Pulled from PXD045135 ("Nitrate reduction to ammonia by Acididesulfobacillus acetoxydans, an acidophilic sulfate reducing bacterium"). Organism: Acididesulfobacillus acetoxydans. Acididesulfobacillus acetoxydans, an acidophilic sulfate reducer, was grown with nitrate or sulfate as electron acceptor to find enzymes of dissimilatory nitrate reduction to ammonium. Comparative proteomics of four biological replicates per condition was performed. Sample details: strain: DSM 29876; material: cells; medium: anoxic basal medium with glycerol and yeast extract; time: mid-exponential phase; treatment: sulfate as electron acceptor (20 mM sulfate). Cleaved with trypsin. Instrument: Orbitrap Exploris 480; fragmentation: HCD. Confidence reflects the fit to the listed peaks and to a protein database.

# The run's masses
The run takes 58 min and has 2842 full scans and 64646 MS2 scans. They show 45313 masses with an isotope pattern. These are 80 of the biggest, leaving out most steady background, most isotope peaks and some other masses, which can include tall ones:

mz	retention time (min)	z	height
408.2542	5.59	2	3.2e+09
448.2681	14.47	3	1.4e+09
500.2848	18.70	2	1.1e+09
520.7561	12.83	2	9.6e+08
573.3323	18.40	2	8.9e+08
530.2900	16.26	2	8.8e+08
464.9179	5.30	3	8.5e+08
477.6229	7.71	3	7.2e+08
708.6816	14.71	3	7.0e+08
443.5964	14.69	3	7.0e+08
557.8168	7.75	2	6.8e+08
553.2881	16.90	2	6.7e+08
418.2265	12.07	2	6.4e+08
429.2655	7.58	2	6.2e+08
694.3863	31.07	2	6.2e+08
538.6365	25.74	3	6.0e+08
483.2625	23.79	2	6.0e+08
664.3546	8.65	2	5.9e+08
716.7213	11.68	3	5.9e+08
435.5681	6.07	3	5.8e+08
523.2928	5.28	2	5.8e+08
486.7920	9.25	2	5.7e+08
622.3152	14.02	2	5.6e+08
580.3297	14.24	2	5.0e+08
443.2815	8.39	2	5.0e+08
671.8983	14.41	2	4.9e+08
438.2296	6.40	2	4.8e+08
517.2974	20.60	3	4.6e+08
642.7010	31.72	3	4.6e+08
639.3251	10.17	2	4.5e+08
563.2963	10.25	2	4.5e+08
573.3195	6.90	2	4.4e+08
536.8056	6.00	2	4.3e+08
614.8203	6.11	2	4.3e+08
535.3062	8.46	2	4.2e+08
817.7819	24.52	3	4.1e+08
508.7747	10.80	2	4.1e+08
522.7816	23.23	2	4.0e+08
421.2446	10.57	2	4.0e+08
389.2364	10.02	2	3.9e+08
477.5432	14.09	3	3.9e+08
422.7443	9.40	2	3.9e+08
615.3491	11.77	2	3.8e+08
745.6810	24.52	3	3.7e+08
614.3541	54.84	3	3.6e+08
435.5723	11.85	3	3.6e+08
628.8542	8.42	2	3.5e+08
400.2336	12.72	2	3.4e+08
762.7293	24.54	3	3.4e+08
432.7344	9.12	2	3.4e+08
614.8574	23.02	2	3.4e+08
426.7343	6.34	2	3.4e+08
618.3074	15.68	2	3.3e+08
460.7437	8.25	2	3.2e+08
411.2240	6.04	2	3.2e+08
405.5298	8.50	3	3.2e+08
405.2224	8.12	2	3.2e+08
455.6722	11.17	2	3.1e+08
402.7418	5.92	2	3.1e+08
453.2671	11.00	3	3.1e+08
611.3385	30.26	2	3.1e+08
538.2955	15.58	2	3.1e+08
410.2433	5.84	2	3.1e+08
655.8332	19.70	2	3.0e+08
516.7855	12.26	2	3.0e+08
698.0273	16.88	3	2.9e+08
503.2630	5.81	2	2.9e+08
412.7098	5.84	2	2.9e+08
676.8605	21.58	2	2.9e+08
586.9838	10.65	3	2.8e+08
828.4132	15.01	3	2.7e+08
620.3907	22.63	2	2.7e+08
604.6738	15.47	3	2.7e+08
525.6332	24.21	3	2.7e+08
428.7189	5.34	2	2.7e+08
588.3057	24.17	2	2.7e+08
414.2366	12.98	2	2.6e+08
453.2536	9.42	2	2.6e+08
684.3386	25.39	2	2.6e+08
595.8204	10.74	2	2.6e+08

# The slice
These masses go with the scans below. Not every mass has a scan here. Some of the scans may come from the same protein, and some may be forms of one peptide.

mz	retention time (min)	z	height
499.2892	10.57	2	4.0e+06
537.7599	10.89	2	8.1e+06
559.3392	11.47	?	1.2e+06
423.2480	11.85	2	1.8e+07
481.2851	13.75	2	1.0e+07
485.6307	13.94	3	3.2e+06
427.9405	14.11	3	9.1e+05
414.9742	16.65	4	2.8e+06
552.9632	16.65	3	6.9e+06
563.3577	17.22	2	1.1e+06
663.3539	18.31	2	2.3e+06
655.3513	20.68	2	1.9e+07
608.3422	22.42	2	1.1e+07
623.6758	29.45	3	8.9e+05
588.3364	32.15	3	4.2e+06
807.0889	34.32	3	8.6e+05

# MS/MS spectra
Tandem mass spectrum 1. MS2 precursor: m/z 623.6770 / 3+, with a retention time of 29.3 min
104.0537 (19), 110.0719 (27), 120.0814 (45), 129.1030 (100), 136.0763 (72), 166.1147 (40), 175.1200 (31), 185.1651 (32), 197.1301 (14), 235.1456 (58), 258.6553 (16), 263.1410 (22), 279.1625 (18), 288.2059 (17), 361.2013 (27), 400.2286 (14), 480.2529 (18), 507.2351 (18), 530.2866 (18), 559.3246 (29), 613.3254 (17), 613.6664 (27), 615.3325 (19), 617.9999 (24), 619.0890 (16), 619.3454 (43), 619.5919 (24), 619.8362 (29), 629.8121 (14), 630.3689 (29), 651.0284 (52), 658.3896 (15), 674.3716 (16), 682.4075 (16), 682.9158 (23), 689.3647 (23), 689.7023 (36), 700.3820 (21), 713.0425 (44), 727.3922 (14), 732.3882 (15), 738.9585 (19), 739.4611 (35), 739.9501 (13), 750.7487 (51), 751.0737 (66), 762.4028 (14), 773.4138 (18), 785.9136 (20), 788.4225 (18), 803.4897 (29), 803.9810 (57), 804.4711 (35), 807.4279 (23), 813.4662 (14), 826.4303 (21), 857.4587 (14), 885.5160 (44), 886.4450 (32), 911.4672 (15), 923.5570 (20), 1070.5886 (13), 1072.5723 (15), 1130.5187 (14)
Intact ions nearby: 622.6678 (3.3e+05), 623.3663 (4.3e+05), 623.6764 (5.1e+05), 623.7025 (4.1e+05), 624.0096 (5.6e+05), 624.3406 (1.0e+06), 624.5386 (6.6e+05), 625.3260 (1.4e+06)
Peptide candidates:
#1 VRAMEILQELEPERR [90%]
Protein: Anthranilate synthase (DEACI_2586, A0A8S0XC57)
Ion assignments: 104.05 [Imm-M], 120.08 [b2-NH3²⁺], 166.11 [y2²⁺], 175.12 [y1], 279.16 [y4²⁺], 400.23 [y6²⁺], 618.00 [precursor-NH3³⁺], 700.38 [b6], 807.43 [y13²⁺], 813.47 [b7], 911.47 [y7-NH3], 1070.59 [b9]

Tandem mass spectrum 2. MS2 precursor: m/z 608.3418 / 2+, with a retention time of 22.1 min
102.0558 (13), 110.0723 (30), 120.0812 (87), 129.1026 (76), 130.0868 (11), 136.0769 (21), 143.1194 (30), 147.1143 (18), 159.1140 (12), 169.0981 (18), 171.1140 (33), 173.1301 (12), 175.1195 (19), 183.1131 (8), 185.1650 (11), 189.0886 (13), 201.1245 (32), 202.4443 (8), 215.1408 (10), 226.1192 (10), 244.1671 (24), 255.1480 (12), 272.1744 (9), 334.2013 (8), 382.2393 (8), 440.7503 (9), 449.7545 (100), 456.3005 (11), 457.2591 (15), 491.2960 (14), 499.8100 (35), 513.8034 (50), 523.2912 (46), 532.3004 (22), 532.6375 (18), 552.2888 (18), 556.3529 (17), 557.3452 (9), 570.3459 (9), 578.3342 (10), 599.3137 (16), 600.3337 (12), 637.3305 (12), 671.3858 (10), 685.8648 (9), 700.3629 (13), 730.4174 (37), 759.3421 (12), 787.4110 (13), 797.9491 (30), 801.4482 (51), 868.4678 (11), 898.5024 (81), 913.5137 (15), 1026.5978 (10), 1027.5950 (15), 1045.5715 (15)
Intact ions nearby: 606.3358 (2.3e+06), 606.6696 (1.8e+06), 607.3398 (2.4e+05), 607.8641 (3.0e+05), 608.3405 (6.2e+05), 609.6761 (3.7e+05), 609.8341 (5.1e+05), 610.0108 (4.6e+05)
Peptide candidates:
#1 AVFPAGTLSGAPK [99%]
Protein: Anthranilate synthase (DEACI_2586, A0A8S0XC57)
Ion assignments: 120.08 [Imm-F], 129.10 [y1-H2O], 130.09 [y1-NH3], 143.12 [a2], 147.11 [y1], 169.10 [int. PA], 171.11 [b2], 173.13 [int. LS-CO], 183.11 [int. LS-H2O], 201.12 [int. LS], 215.14 [int. TL], 226.12 [int. PAG], 244.17 [y2], 440.75 [y10-H2O²⁺], 449.75 [y10²⁺], 523.29 [y11²⁺], 730.42 [y8], 801.45 [y9], 898.50 [y10], 1045.57 [y11]

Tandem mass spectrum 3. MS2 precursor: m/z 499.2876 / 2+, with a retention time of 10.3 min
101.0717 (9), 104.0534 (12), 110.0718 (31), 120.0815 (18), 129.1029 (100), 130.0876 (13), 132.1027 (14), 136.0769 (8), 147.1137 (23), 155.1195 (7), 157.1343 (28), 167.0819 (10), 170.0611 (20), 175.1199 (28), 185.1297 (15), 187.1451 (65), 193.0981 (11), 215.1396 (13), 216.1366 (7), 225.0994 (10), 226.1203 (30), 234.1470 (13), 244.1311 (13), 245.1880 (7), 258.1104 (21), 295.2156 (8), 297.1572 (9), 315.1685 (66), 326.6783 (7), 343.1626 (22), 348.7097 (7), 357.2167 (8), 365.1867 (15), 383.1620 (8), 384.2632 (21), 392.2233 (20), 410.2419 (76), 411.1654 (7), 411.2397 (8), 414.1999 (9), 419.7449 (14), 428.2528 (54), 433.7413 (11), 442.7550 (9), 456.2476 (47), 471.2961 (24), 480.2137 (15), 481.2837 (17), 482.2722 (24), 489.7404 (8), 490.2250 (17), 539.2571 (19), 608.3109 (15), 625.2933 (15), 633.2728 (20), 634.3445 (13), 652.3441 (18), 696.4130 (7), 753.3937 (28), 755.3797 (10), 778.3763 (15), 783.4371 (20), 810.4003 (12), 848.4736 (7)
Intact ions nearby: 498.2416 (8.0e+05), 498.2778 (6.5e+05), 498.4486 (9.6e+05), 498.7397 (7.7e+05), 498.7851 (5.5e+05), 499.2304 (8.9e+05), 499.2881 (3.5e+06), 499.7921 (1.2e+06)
Peptide candidates:
#1 TISHGEKII [98%]
Protein: Probable chemoreceptor glutamine deamidase CheD (cheD, A0A8S0W598)
Ion assignments: 110.07 [Imm-H], 132.10 [y1], 187.15 [a2], 215.14 [b2], 245.19 [y2], 348.71 [y6²⁺], 392.22 [y7²⁺], 433.74 [b8²⁺], 625.29 [b6], 696.41 [y6], 753.39 [b7], 783.44 [y7], 848.47 [b8-H2O]

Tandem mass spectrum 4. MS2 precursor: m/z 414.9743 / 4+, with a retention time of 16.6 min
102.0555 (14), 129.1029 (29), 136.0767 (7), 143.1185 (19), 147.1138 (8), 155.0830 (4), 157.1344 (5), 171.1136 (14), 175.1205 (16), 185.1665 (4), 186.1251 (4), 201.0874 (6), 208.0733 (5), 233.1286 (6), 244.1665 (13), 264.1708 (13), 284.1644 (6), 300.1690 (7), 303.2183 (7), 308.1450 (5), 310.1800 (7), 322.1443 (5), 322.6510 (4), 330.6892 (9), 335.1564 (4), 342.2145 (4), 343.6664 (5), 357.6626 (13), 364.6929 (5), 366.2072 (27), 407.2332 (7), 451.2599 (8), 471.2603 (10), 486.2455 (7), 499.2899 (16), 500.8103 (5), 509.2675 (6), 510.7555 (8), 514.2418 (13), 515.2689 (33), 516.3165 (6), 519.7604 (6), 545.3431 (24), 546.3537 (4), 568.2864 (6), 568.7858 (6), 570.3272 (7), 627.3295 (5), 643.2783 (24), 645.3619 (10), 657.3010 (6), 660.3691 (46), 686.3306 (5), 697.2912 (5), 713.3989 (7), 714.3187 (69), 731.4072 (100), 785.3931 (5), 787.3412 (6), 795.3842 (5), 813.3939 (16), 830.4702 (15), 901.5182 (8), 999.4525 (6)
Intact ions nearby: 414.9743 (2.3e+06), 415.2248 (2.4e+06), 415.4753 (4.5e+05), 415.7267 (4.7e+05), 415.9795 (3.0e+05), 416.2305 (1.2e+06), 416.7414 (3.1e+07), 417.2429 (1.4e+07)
Peptide candidates:
#1 IGDRNAEAVADELKR [99%]
Protein: Probable chemoreceptor glutamine deamidase CheD (cheD, A0A8S0W598)
Ion assignments: 102.06 [Imm-E], 143.12 [a2], 171.11 [b2], 175.12 [y1], 201.09 [int. AE], 264.17 [y4-H2O²⁺], 303.22 [y2], 330.69 [y5²⁺], 366.21 [y6²⁺], 407.23 [y7-NH3²⁺], 451.26 [y8²⁺], 515.27 [y14³⁺], 545.34 [y4], 627.33 [b6], 660.37 [y5], 713.40 [y6-H2O], 731.41 [y6], 830.47 [y7], 901.52 [y8]

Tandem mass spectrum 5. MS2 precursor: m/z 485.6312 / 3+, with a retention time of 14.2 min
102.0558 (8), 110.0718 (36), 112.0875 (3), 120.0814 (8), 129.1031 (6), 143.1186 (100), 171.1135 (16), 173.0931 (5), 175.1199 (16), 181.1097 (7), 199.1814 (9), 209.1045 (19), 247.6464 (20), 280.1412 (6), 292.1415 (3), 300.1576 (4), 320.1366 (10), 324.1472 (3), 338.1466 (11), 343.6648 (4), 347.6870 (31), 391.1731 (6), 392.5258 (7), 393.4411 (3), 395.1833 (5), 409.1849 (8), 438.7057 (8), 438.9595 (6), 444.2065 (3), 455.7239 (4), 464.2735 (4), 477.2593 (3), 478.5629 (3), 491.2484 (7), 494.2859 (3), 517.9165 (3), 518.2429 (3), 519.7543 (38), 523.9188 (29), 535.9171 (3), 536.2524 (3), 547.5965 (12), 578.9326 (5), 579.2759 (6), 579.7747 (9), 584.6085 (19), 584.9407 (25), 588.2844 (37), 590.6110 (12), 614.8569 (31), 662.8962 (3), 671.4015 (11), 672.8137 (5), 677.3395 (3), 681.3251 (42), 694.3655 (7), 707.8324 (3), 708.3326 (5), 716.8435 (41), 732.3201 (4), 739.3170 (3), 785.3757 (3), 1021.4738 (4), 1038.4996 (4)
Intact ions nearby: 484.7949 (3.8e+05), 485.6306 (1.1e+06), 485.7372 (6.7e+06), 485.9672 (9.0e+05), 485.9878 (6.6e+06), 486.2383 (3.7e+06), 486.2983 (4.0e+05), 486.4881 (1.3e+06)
Peptide candidates:
#1 ILSTLPIKEERR [90%]
Protein: D-isomer specific 2-hydroxyacid dehydrogenase, NAD-binding domain conserved site (DEACI_1960, A0A8S0W476)
Ion assignments: 102.06 [Imm-E], 112.09 [Imm-R-NH3], 175.12 [y1], 199.18 [a2], 464.27 [y7²⁺], 614.86 [y10²⁺], 671.40 [y11²⁺]
Apparently also in the isolation window: GIEAHAWHGATDAEYRR, charge 4, m/z 485.74; its peaks: 171.11 [b2], 300.16 [b3], 494.29 [y3], 694.37 [y5], 1038.50 [y9]

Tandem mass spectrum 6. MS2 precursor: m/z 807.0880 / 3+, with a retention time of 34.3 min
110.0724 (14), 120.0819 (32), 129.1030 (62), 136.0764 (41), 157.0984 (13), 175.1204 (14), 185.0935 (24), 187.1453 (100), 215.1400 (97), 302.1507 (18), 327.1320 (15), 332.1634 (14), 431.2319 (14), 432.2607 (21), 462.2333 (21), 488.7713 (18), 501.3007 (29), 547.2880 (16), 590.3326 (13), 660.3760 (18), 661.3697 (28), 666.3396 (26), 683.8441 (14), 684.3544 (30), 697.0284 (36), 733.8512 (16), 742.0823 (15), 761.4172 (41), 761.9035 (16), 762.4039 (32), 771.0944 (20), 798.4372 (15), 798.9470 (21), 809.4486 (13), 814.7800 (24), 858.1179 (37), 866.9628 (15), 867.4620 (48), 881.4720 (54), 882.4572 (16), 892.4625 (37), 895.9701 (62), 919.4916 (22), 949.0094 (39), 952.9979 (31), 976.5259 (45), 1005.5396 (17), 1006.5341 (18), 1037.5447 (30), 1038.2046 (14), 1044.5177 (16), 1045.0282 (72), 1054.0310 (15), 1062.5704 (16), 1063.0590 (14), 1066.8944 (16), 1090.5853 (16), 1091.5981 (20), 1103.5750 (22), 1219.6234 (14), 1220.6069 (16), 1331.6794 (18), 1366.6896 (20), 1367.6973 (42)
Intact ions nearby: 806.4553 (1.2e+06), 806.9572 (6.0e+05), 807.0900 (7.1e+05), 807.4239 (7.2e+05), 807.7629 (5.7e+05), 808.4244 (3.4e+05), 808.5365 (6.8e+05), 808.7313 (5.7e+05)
Peptide candidates: no peptide assigned

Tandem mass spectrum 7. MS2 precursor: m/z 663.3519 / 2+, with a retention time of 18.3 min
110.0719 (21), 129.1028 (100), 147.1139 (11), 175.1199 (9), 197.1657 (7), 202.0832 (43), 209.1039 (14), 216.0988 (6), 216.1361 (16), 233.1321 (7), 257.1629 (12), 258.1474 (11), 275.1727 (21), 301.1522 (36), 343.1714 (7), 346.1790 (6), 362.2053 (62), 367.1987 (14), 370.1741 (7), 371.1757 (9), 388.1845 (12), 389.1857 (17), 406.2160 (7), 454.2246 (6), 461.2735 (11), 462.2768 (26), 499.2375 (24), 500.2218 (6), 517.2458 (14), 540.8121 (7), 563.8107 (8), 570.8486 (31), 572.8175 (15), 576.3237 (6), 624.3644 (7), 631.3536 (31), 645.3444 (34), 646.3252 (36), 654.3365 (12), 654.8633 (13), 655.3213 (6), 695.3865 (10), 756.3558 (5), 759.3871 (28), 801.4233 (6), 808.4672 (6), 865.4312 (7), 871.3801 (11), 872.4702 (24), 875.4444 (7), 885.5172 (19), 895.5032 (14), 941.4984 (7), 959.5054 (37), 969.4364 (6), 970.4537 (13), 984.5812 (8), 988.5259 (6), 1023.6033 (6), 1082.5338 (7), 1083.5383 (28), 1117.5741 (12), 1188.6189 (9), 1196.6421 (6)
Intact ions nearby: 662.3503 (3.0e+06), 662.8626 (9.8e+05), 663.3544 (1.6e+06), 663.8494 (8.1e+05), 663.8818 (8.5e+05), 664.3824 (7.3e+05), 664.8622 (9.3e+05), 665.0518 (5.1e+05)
Peptide candidates:
#1 M(+15.99)INRIDLSKGY [90%]
Protein: D-isomer specific 2-hydroxyacid dehydrogenase, NAD-binding domain conserved site (DEACI_1960, A0A8S0W476)
Ion assignments: 233.13 [a2], 367.20 [y3], 454.22 [y4], 563.81 [b10-H2O²⁺], 572.82 [b10²⁺], 631.35 [precursor-CH4SO²⁺], 654.34 [precursor-H2O²⁺], 695.39 [b6-CH4SO], 759.39 [b6], 808.47 [b7-CH4SO], 872.47 [b7], 895.50 [b8-CH4SO], 941.50 [b8-H2O], 959.51 [b8], 1023.60 [b9-CH4SO]

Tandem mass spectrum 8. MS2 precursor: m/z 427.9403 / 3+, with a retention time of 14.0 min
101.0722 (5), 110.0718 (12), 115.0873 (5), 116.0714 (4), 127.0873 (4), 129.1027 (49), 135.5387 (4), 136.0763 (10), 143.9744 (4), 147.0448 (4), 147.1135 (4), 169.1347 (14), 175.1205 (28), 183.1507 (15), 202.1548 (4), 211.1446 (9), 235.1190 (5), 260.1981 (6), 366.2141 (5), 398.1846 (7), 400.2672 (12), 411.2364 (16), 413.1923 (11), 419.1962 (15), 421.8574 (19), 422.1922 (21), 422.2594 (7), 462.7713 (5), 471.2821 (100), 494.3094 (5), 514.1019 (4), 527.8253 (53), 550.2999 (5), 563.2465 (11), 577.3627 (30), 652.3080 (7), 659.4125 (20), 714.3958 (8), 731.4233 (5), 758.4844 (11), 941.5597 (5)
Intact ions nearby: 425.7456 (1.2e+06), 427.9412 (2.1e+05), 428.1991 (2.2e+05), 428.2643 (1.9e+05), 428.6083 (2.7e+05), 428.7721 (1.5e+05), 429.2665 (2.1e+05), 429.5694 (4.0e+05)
Peptide candidates:
#1 KVIPLSEAIRR [99%]
Protein: 3-oxoadipate CoA-transferase subunit A (DEACI_1434, A0A8S0XBD6)
Ion assignments: 175.12 [y1], 211.14 [b2-NH3], 366.21 [y6²⁺], 462.77 [y8-NH3²⁺], 471.28 [y8²⁺], 527.83 [y9²⁺], 577.36 [y10²⁺], 714.40 [y6-NH3], 731.42 [y6], 941.56 [y8]

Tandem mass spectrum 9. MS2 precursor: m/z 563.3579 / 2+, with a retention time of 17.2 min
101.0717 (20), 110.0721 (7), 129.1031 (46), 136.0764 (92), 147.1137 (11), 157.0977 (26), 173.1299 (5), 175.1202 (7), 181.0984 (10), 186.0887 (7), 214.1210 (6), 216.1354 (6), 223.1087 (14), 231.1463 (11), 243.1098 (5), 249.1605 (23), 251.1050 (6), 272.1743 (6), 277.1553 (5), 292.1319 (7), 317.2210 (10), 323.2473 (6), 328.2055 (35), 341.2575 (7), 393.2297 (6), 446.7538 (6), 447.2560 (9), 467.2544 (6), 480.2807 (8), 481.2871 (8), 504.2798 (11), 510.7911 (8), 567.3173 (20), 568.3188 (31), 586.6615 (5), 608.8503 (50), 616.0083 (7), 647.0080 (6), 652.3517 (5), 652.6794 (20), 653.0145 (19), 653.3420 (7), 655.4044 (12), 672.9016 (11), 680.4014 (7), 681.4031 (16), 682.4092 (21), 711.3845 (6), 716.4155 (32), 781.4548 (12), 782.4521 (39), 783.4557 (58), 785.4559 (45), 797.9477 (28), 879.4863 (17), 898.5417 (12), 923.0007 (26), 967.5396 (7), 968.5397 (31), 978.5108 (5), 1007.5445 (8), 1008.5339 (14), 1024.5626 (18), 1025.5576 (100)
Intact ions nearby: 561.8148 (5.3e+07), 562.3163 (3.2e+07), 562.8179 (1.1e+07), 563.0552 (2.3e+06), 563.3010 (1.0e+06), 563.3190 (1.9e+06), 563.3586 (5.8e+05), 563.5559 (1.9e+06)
Against scan 8, this peptide measures about 156.10 Da lighter. The peaks in common include scan 8's y1. Moved by the same mass, divided by the ion's charge: scan 8's y8 to 785.46 (y7 here), y8²⁺ to 393.23 (y7²⁺ here).
Peptide candidates:
#1 KVIPLSEAIR [90%]
Protein: 3-oxoadipate CoA-transferase subunit A (DEACI_1434, A0A8S0XBD6)
Ion assignments: 175.12 [y1], 323.25 [b3-H2O], 341.26 [b3], 393.23 [y7²⁺], 785.46 [y7], 898.54 [y8]
Apparently also in the isolation window: VGGQTISYGLK, charge 2, m/z 561.81; its peaks: 147.11 [y1], 157.10 [b2], 214.12 [b3], 317.22 [y3], 567.32 [y5], 680.40 [y6], 781.45 [y7]

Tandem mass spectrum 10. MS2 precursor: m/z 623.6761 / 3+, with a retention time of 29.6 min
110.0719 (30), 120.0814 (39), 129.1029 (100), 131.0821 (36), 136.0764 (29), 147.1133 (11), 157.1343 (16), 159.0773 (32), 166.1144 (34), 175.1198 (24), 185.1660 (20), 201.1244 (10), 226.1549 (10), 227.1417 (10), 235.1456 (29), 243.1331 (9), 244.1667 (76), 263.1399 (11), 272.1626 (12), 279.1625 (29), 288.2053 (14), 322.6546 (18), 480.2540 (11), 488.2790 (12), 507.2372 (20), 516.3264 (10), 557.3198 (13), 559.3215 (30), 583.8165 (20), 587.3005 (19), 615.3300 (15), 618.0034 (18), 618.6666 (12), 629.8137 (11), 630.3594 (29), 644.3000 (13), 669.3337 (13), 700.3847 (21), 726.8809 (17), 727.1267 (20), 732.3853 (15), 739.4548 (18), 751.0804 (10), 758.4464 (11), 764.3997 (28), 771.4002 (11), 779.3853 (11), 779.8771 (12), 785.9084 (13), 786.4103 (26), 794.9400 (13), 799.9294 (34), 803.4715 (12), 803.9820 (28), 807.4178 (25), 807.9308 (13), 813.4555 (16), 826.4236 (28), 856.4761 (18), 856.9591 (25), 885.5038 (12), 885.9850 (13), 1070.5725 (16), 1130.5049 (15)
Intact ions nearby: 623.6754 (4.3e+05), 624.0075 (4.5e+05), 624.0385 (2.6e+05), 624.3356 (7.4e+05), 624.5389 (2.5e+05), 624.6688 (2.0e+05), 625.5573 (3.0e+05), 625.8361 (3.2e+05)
The same precursor as scan 1 and at about the same time. The peaks in common include that scan's b6, b9, y1, y2²⁺, y4²⁺ and y13²⁺.
Peptide candidates:
#1 VRAMEILQELEPERR [99%]
Protein: Anthranilate synthase (DEACI_2586, A0A8S0XC57)
Ion assignments: 166.11 [y2²⁺], 175.12 [y1], 279.16 [y4²⁺], 557.32 [y4], 583.82 [b10-NH3²⁺], 587.30 [b5], 618.00 [precursor-NH3³⁺], 669.33 [y5-NH3], 700.38 [b6], 807.42 [y13²⁺], 1070.57 [b9]

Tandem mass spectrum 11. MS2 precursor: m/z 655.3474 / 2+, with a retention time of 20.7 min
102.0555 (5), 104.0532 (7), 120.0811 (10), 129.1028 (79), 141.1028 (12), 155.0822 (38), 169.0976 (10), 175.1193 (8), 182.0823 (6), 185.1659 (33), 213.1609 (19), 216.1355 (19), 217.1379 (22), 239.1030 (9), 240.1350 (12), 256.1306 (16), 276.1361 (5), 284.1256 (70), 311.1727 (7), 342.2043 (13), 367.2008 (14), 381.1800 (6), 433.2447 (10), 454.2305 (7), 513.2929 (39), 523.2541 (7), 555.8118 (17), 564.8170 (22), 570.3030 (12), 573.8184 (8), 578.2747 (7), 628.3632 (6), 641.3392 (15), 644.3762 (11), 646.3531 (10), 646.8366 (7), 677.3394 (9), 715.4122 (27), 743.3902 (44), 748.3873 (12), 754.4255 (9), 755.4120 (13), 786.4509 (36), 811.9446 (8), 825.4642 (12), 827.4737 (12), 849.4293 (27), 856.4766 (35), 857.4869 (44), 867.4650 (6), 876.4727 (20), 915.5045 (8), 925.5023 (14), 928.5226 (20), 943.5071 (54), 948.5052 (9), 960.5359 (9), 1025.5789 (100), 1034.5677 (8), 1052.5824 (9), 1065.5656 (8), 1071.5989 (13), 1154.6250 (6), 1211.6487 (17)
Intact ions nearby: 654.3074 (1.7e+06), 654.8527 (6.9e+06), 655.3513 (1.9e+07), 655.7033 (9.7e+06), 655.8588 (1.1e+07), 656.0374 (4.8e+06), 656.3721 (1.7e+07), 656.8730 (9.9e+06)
Relative to scan 7, this peptide measures about 16.01 Da lighter. Shared peaks include that scan's y3 and y4. Moved by the same mass, divided by the ion's charge: that scan's b6 to 743.39, b7 to 856.48, b8 to 943.51, b10²⁺ to 564.82.
Peptide candidates:
#1 MINRIDLSKGY [90%]
Protein: D-isomer specific 2-hydroxyacid dehydrogenase, NAD-binding domain conserved site (DEACI_1960, A0A8S0W476)
Ion assignments: 104.05 [Imm-M], 182.08 [y1], 217.14 [a2], 239.10 [y2], 367.20 [y3], 454.23 [y4], 555.81 [b10-H2O²⁺], 564.82 [b10²⁺], 628.36 [b5], 646.35 [precursor-H2O²⁺], 646.84 [precursor-NH3²⁺], 743.39 [b6], 856.48 [b7], 925.50 [b8-H2O], 943.51 [b8], 1065.57 [y9], 1071.60 [b9]
Apparently also in the isolation window: LVEIAEKEGAVAIAHGATGK, charge 3, m/z 655.37; its peaks: 213.16 [b2], 342.20 [b3], 433.24 [y5], 570.30 [y6], 641.34 [y7], 754.43 [y8], 825.46 [y9], 1052.58 [y12]

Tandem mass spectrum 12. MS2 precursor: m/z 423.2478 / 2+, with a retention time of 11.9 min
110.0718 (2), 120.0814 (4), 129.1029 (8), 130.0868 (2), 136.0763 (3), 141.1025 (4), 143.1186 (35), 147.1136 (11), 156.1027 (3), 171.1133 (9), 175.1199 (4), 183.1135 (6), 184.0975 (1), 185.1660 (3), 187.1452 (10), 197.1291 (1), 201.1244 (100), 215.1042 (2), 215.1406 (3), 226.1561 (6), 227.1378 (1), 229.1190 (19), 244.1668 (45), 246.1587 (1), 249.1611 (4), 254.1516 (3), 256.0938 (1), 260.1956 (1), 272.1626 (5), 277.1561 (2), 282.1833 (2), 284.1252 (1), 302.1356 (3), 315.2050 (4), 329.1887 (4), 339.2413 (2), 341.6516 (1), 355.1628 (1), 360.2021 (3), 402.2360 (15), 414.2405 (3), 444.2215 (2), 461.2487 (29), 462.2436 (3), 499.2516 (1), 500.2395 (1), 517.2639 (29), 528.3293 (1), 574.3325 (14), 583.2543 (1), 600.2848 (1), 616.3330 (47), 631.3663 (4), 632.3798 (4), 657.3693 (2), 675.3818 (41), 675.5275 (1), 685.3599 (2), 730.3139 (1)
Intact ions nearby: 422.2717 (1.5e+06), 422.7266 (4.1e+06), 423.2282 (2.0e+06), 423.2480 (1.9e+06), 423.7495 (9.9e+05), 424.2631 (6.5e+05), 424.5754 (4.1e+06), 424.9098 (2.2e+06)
Peptide candidates:
#1 GITLTNAR [99%]
Protein: D-isomer specific 2-hydroxyacid dehydrogenase, NAD-binding domain conserved site (DEACI_1960, A0A8S0W476)
Ion assignments: 143.12 [a2], 171.11 [b2], 175.12 [y1], 244.17 [a3], 246.16 [y2], 254.15 [b3-H2O], 272.16 [b3], 329.19 [y6-H2O²⁺], 360.20 [y3], 414.24 [precursor-H2O²⁺], 444.22 [y4-NH3], 461.25 [y4], 574.33 [y5], 657.37 [y6-H2O], 675.38 [y6]

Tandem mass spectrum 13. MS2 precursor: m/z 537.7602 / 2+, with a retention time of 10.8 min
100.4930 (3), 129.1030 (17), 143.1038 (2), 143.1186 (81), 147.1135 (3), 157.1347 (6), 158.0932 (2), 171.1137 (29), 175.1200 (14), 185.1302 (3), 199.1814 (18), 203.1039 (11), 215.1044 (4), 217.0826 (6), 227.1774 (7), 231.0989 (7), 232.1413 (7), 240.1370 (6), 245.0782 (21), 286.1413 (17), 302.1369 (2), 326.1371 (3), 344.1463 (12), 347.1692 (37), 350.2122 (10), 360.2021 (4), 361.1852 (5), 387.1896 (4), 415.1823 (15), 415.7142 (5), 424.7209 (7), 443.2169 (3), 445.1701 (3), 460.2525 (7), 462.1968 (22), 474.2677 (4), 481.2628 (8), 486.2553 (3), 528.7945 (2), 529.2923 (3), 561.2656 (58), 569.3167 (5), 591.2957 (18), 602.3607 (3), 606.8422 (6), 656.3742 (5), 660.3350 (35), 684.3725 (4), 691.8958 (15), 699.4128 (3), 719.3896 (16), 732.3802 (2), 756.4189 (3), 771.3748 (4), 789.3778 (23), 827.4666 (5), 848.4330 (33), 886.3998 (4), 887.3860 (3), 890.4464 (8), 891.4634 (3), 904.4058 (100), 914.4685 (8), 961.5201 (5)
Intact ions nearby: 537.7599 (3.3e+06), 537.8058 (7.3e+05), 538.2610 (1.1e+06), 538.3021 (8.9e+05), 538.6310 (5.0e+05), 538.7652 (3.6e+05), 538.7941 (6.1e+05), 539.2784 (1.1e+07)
Peptide candidates:
#1 AVDEVVDGDR [99%]
Protein: Anthranilate synthase (DEACI_2586, A0A8S0XC57)
Ion assignments: 143.12 [a2], 158.09 [y1-NH3], 171.11 [b2], 175.12 [y1], 215.10 [int. VD], 217.08 [int. DE-CO], 245.08 [int. DE], 286.14 [b3], 326.14 [int. VDE-H2O], 344.15 [int. VDE], 347.17 [y3], 387.19 [a4], 415.18 [b4], 443.22 [int. VDEV], 445.17 [y4-NH3], 462.20 [y4], 561.27 [y5], 660.34 [y6], 771.37 [y7-H2O], 789.38 [y7], 886.40 [y8-H2O], 887.39 [y8-NH3], 904.41 [y8]
Apparently also in the isolation window: IIEKMVEGR, charge 2, m/z 537.81; its peaks: 227.18 [b2], 232.14 [y2], 361.19 [y3], 460.25 [y4], 591.30 [y5], 719.39 [y6], 848.43 [y7], 961.52 [y8]

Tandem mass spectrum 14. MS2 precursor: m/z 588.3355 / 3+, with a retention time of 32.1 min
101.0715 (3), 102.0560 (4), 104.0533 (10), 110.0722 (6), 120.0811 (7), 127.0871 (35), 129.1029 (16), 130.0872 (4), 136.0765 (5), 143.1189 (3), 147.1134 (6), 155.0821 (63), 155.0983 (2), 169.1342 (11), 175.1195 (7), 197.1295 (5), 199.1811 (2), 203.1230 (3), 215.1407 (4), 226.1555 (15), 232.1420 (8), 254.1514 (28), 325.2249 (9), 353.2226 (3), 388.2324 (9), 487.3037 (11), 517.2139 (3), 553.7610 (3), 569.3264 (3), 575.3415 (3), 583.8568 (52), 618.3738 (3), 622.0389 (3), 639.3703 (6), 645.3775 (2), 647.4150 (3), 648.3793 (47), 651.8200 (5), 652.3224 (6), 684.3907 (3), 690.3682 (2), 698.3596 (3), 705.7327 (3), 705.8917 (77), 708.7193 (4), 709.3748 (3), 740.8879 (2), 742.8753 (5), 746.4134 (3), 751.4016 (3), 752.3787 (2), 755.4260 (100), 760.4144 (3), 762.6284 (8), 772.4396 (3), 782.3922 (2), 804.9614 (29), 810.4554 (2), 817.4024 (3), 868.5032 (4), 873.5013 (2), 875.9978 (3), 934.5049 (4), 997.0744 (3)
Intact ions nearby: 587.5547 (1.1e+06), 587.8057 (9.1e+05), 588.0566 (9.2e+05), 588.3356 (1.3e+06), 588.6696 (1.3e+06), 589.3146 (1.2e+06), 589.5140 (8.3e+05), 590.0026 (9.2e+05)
Peptide candidates:
#1 GPVVDEPALLAALREGR [99%]
Protein: D-isomer specific 2-hydroxyacid dehydrogenase, NAD-binding domain conserved site (DEACI_1960, A0A8S0W476)
Ion assignments: 102.06 [Imm-E], 127.09 [a2], 155.08 [b2], 169.13 [int. PV-CO], 175.12 [y1], 197.13 [int. PV], 226.16 [a3], 232.14 [y2], 254.15 [b3], 325.22 [a4], 353.22 [b4], 569.33 [y16³⁺], 575.34 [y11-NH3²⁺], 583.86 [y11²⁺], 639.37 [y12-H2O²⁺], 648.38 [y12²⁺], 705.89 [y13²⁺], 755.43 [y14²⁺], 772.44 [y7], 804.96 [y15²⁺], 868.50 [y8-NH3]

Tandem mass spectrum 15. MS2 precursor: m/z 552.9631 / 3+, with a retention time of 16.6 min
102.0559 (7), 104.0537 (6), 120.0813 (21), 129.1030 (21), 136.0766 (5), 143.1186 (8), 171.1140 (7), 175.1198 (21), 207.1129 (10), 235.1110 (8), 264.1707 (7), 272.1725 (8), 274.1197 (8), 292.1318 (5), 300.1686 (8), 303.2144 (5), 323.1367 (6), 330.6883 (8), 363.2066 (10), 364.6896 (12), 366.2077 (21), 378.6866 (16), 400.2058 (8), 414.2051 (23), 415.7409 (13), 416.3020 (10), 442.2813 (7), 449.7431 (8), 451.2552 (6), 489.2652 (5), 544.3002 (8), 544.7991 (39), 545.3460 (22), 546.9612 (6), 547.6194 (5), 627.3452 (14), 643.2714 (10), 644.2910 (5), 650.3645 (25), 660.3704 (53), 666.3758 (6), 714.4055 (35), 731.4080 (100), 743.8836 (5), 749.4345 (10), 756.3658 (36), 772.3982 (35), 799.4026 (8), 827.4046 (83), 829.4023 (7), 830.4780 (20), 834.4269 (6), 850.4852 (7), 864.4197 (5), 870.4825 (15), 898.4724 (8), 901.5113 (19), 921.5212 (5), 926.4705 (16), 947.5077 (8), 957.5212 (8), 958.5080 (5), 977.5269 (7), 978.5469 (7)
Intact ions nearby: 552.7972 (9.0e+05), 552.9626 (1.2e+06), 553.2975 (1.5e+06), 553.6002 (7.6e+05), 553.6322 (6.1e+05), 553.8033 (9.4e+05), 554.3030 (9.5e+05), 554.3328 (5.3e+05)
The same neutral mass as scan 4, in a different charge state and at about the same time. Shared peaks include scan 4's y4, y5, y5²⁺, y6, y6²⁺, y7, y8 and y8²⁺.
Peptide candidates:
#1 IGDRNAEAVADELKR [99%]
Protein: Probable chemoreceptor glutamine deamidase CheD (cheD, A0A8S0W598)
Ion assignments: 102.06 [Imm-E], 143.12 [a2], 171.11 [b2], 175.12 [y1], 264.17 [y4-H2O²⁺], 303.21 [y2], 330.69 [y5²⁺], 366.21 [y6²⁺], 378.69 [b7²⁺], 414.21 [b8²⁺], 415.74 [y7²⁺], 416.30 [y3], 451.26 [y8²⁺], 545.35 [y4], 546.96 [precursor-H2O³⁺], 660.37 [y5], 731.41 [y6], 743.88 [y13²⁺], 756.37 [b7], 772.40 [y14²⁺], 827.40 [b8], 830.48 [y7], 898.47 [a9], 901.51 [y8], 926.47 [b9]
Apparently also in the isolation window: FSGVSGQGLPR, charge 2, m/z 552.80; its peaks: 235.11 [b2], 272.17 [y2], 292.13 [b3], 442.28 [y4], 870.48 [y9], 957.52 [y10]

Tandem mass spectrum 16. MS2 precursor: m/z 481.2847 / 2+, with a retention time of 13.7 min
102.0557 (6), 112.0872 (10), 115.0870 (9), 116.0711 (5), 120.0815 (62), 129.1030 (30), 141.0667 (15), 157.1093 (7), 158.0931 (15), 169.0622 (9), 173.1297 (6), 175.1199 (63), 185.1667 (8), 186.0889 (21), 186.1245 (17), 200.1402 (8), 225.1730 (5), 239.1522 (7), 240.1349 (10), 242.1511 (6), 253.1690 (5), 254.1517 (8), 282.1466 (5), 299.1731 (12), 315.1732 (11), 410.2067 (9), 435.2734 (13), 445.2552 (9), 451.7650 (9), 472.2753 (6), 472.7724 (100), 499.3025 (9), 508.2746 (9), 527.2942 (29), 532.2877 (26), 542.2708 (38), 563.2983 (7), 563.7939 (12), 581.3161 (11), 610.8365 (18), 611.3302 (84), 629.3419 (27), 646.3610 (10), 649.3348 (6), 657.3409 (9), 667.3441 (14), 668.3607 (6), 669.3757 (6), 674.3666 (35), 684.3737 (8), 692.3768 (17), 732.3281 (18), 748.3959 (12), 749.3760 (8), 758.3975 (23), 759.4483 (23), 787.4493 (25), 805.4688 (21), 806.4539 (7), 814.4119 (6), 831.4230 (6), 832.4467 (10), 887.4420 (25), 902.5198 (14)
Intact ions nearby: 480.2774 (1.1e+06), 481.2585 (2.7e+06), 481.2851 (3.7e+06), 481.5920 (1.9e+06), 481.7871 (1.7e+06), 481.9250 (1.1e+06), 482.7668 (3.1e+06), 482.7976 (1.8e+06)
Peptide candidates:
#1 RIQEFIR [99%]
Protein: Anthranilate synthase (DEACI_2586, A0A8S0XC57)
Ion assignments: 102.06 [Imm-E], 112.09 [Imm-R-NH3], 120.08 [Imm-F], 157.11 [y1-H2O], 158.09 [y1-NH3], 175.12 [y1], 253.17 [b2-NH3], 435.27 [y3], 472.28 [precursor-H2O²⁺], 472.77 [precursor-NH3²⁺], 499.30 [a4], 527.29 [b4], 657.34 [b5-NH3], 674.37 [b5], 692.38 [y5], 787.45 [b6], 805.47 [y6]

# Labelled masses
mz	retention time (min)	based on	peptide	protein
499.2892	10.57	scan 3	TISHGEKII	cheD
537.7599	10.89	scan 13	AVDEVVDGDR	Anthranilate synthase (A0A8S0XC57)
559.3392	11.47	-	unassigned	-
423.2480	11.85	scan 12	GITLTNAR	D-isomer specific 2-hydroxyacid dehydrogenase, NAD-binding domain conserved site (A0A8S0W476)
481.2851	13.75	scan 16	RIQEFIR	Anthranilate synthase (A0A8S0XC57)
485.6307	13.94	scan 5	ILSTLPIKEERR	D-isomer specific 2-hydroxyacid dehydrogenase, NAD-binding domain conserved site (A0A8S0W476)
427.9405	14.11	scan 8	KVIPLSEAIRR	3-oxoadipate CoA-transferase subunit A (A0A8S0XBD6)
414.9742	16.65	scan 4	IGDRNAEAVADELKR	cheD
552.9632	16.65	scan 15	IGDRNAEAVADELKR	cheD
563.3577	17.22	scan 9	KVIPLSEAIR	3-oxoadipate CoA-transferase subunit A (A0A8S0XBD6)
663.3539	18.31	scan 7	M(+15.99)INRIDLSKGY	D-isomer specific 2-hydroxyacid dehydrogenase, NAD-binding domain conserved site (A0A8S0W476)
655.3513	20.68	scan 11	MINRIDLSKGY	D-isomer specific 2-hydroxyacid dehydrogenase, NAD-binding domain conserved site (A0A8S0W476)
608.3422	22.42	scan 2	AVFPAGTLSGAPK	Anthranilate synthase (A0A8S0XC57)
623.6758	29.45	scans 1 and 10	VRAMEILQELEPERR	Anthranilate synthase (A0A8S0XC57)
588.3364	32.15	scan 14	GPVVDEPALLAALREGR	D-isomer specific 2-hydroxyacid dehydrogenase, NAD-binding domain conserved site (A0A8S0W476)
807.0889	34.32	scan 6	unassigned	-

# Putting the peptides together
- Scans 1, 2, 10, 13 and 16: 4 peptides of Anthranilate synthase (DEACI_2586, A0A8S0XC57). These scans cover residues 342-348, 503-530 and 593-602 of its 602 residues.
- Scans 3, 4 and 15: 2 peptides of Probable chemoreceptor glutamine deamidase CheD (cheD, A0A8S0W598). These scans cover residues 110-124 and 155-163 of its 163 residues.
- Scans 5, 7, 11, 12 and 14: 4 peptides of D-isomer specific 2-hydroxyacid dehydrogenase, NAD-binding domain conserved site (DEACI_1960, A0A8S0W476). These scans cover residues 3-14, 82-89, 226-242 and 302-312 of its 312 residues.
- Scans 8 and 9: 2 peptides of 3-oxoadipate CoA-transferase subunit A (DEACI_1434, A0A8S0XBD6). These scans cover residues 6-16 of its 299 residues.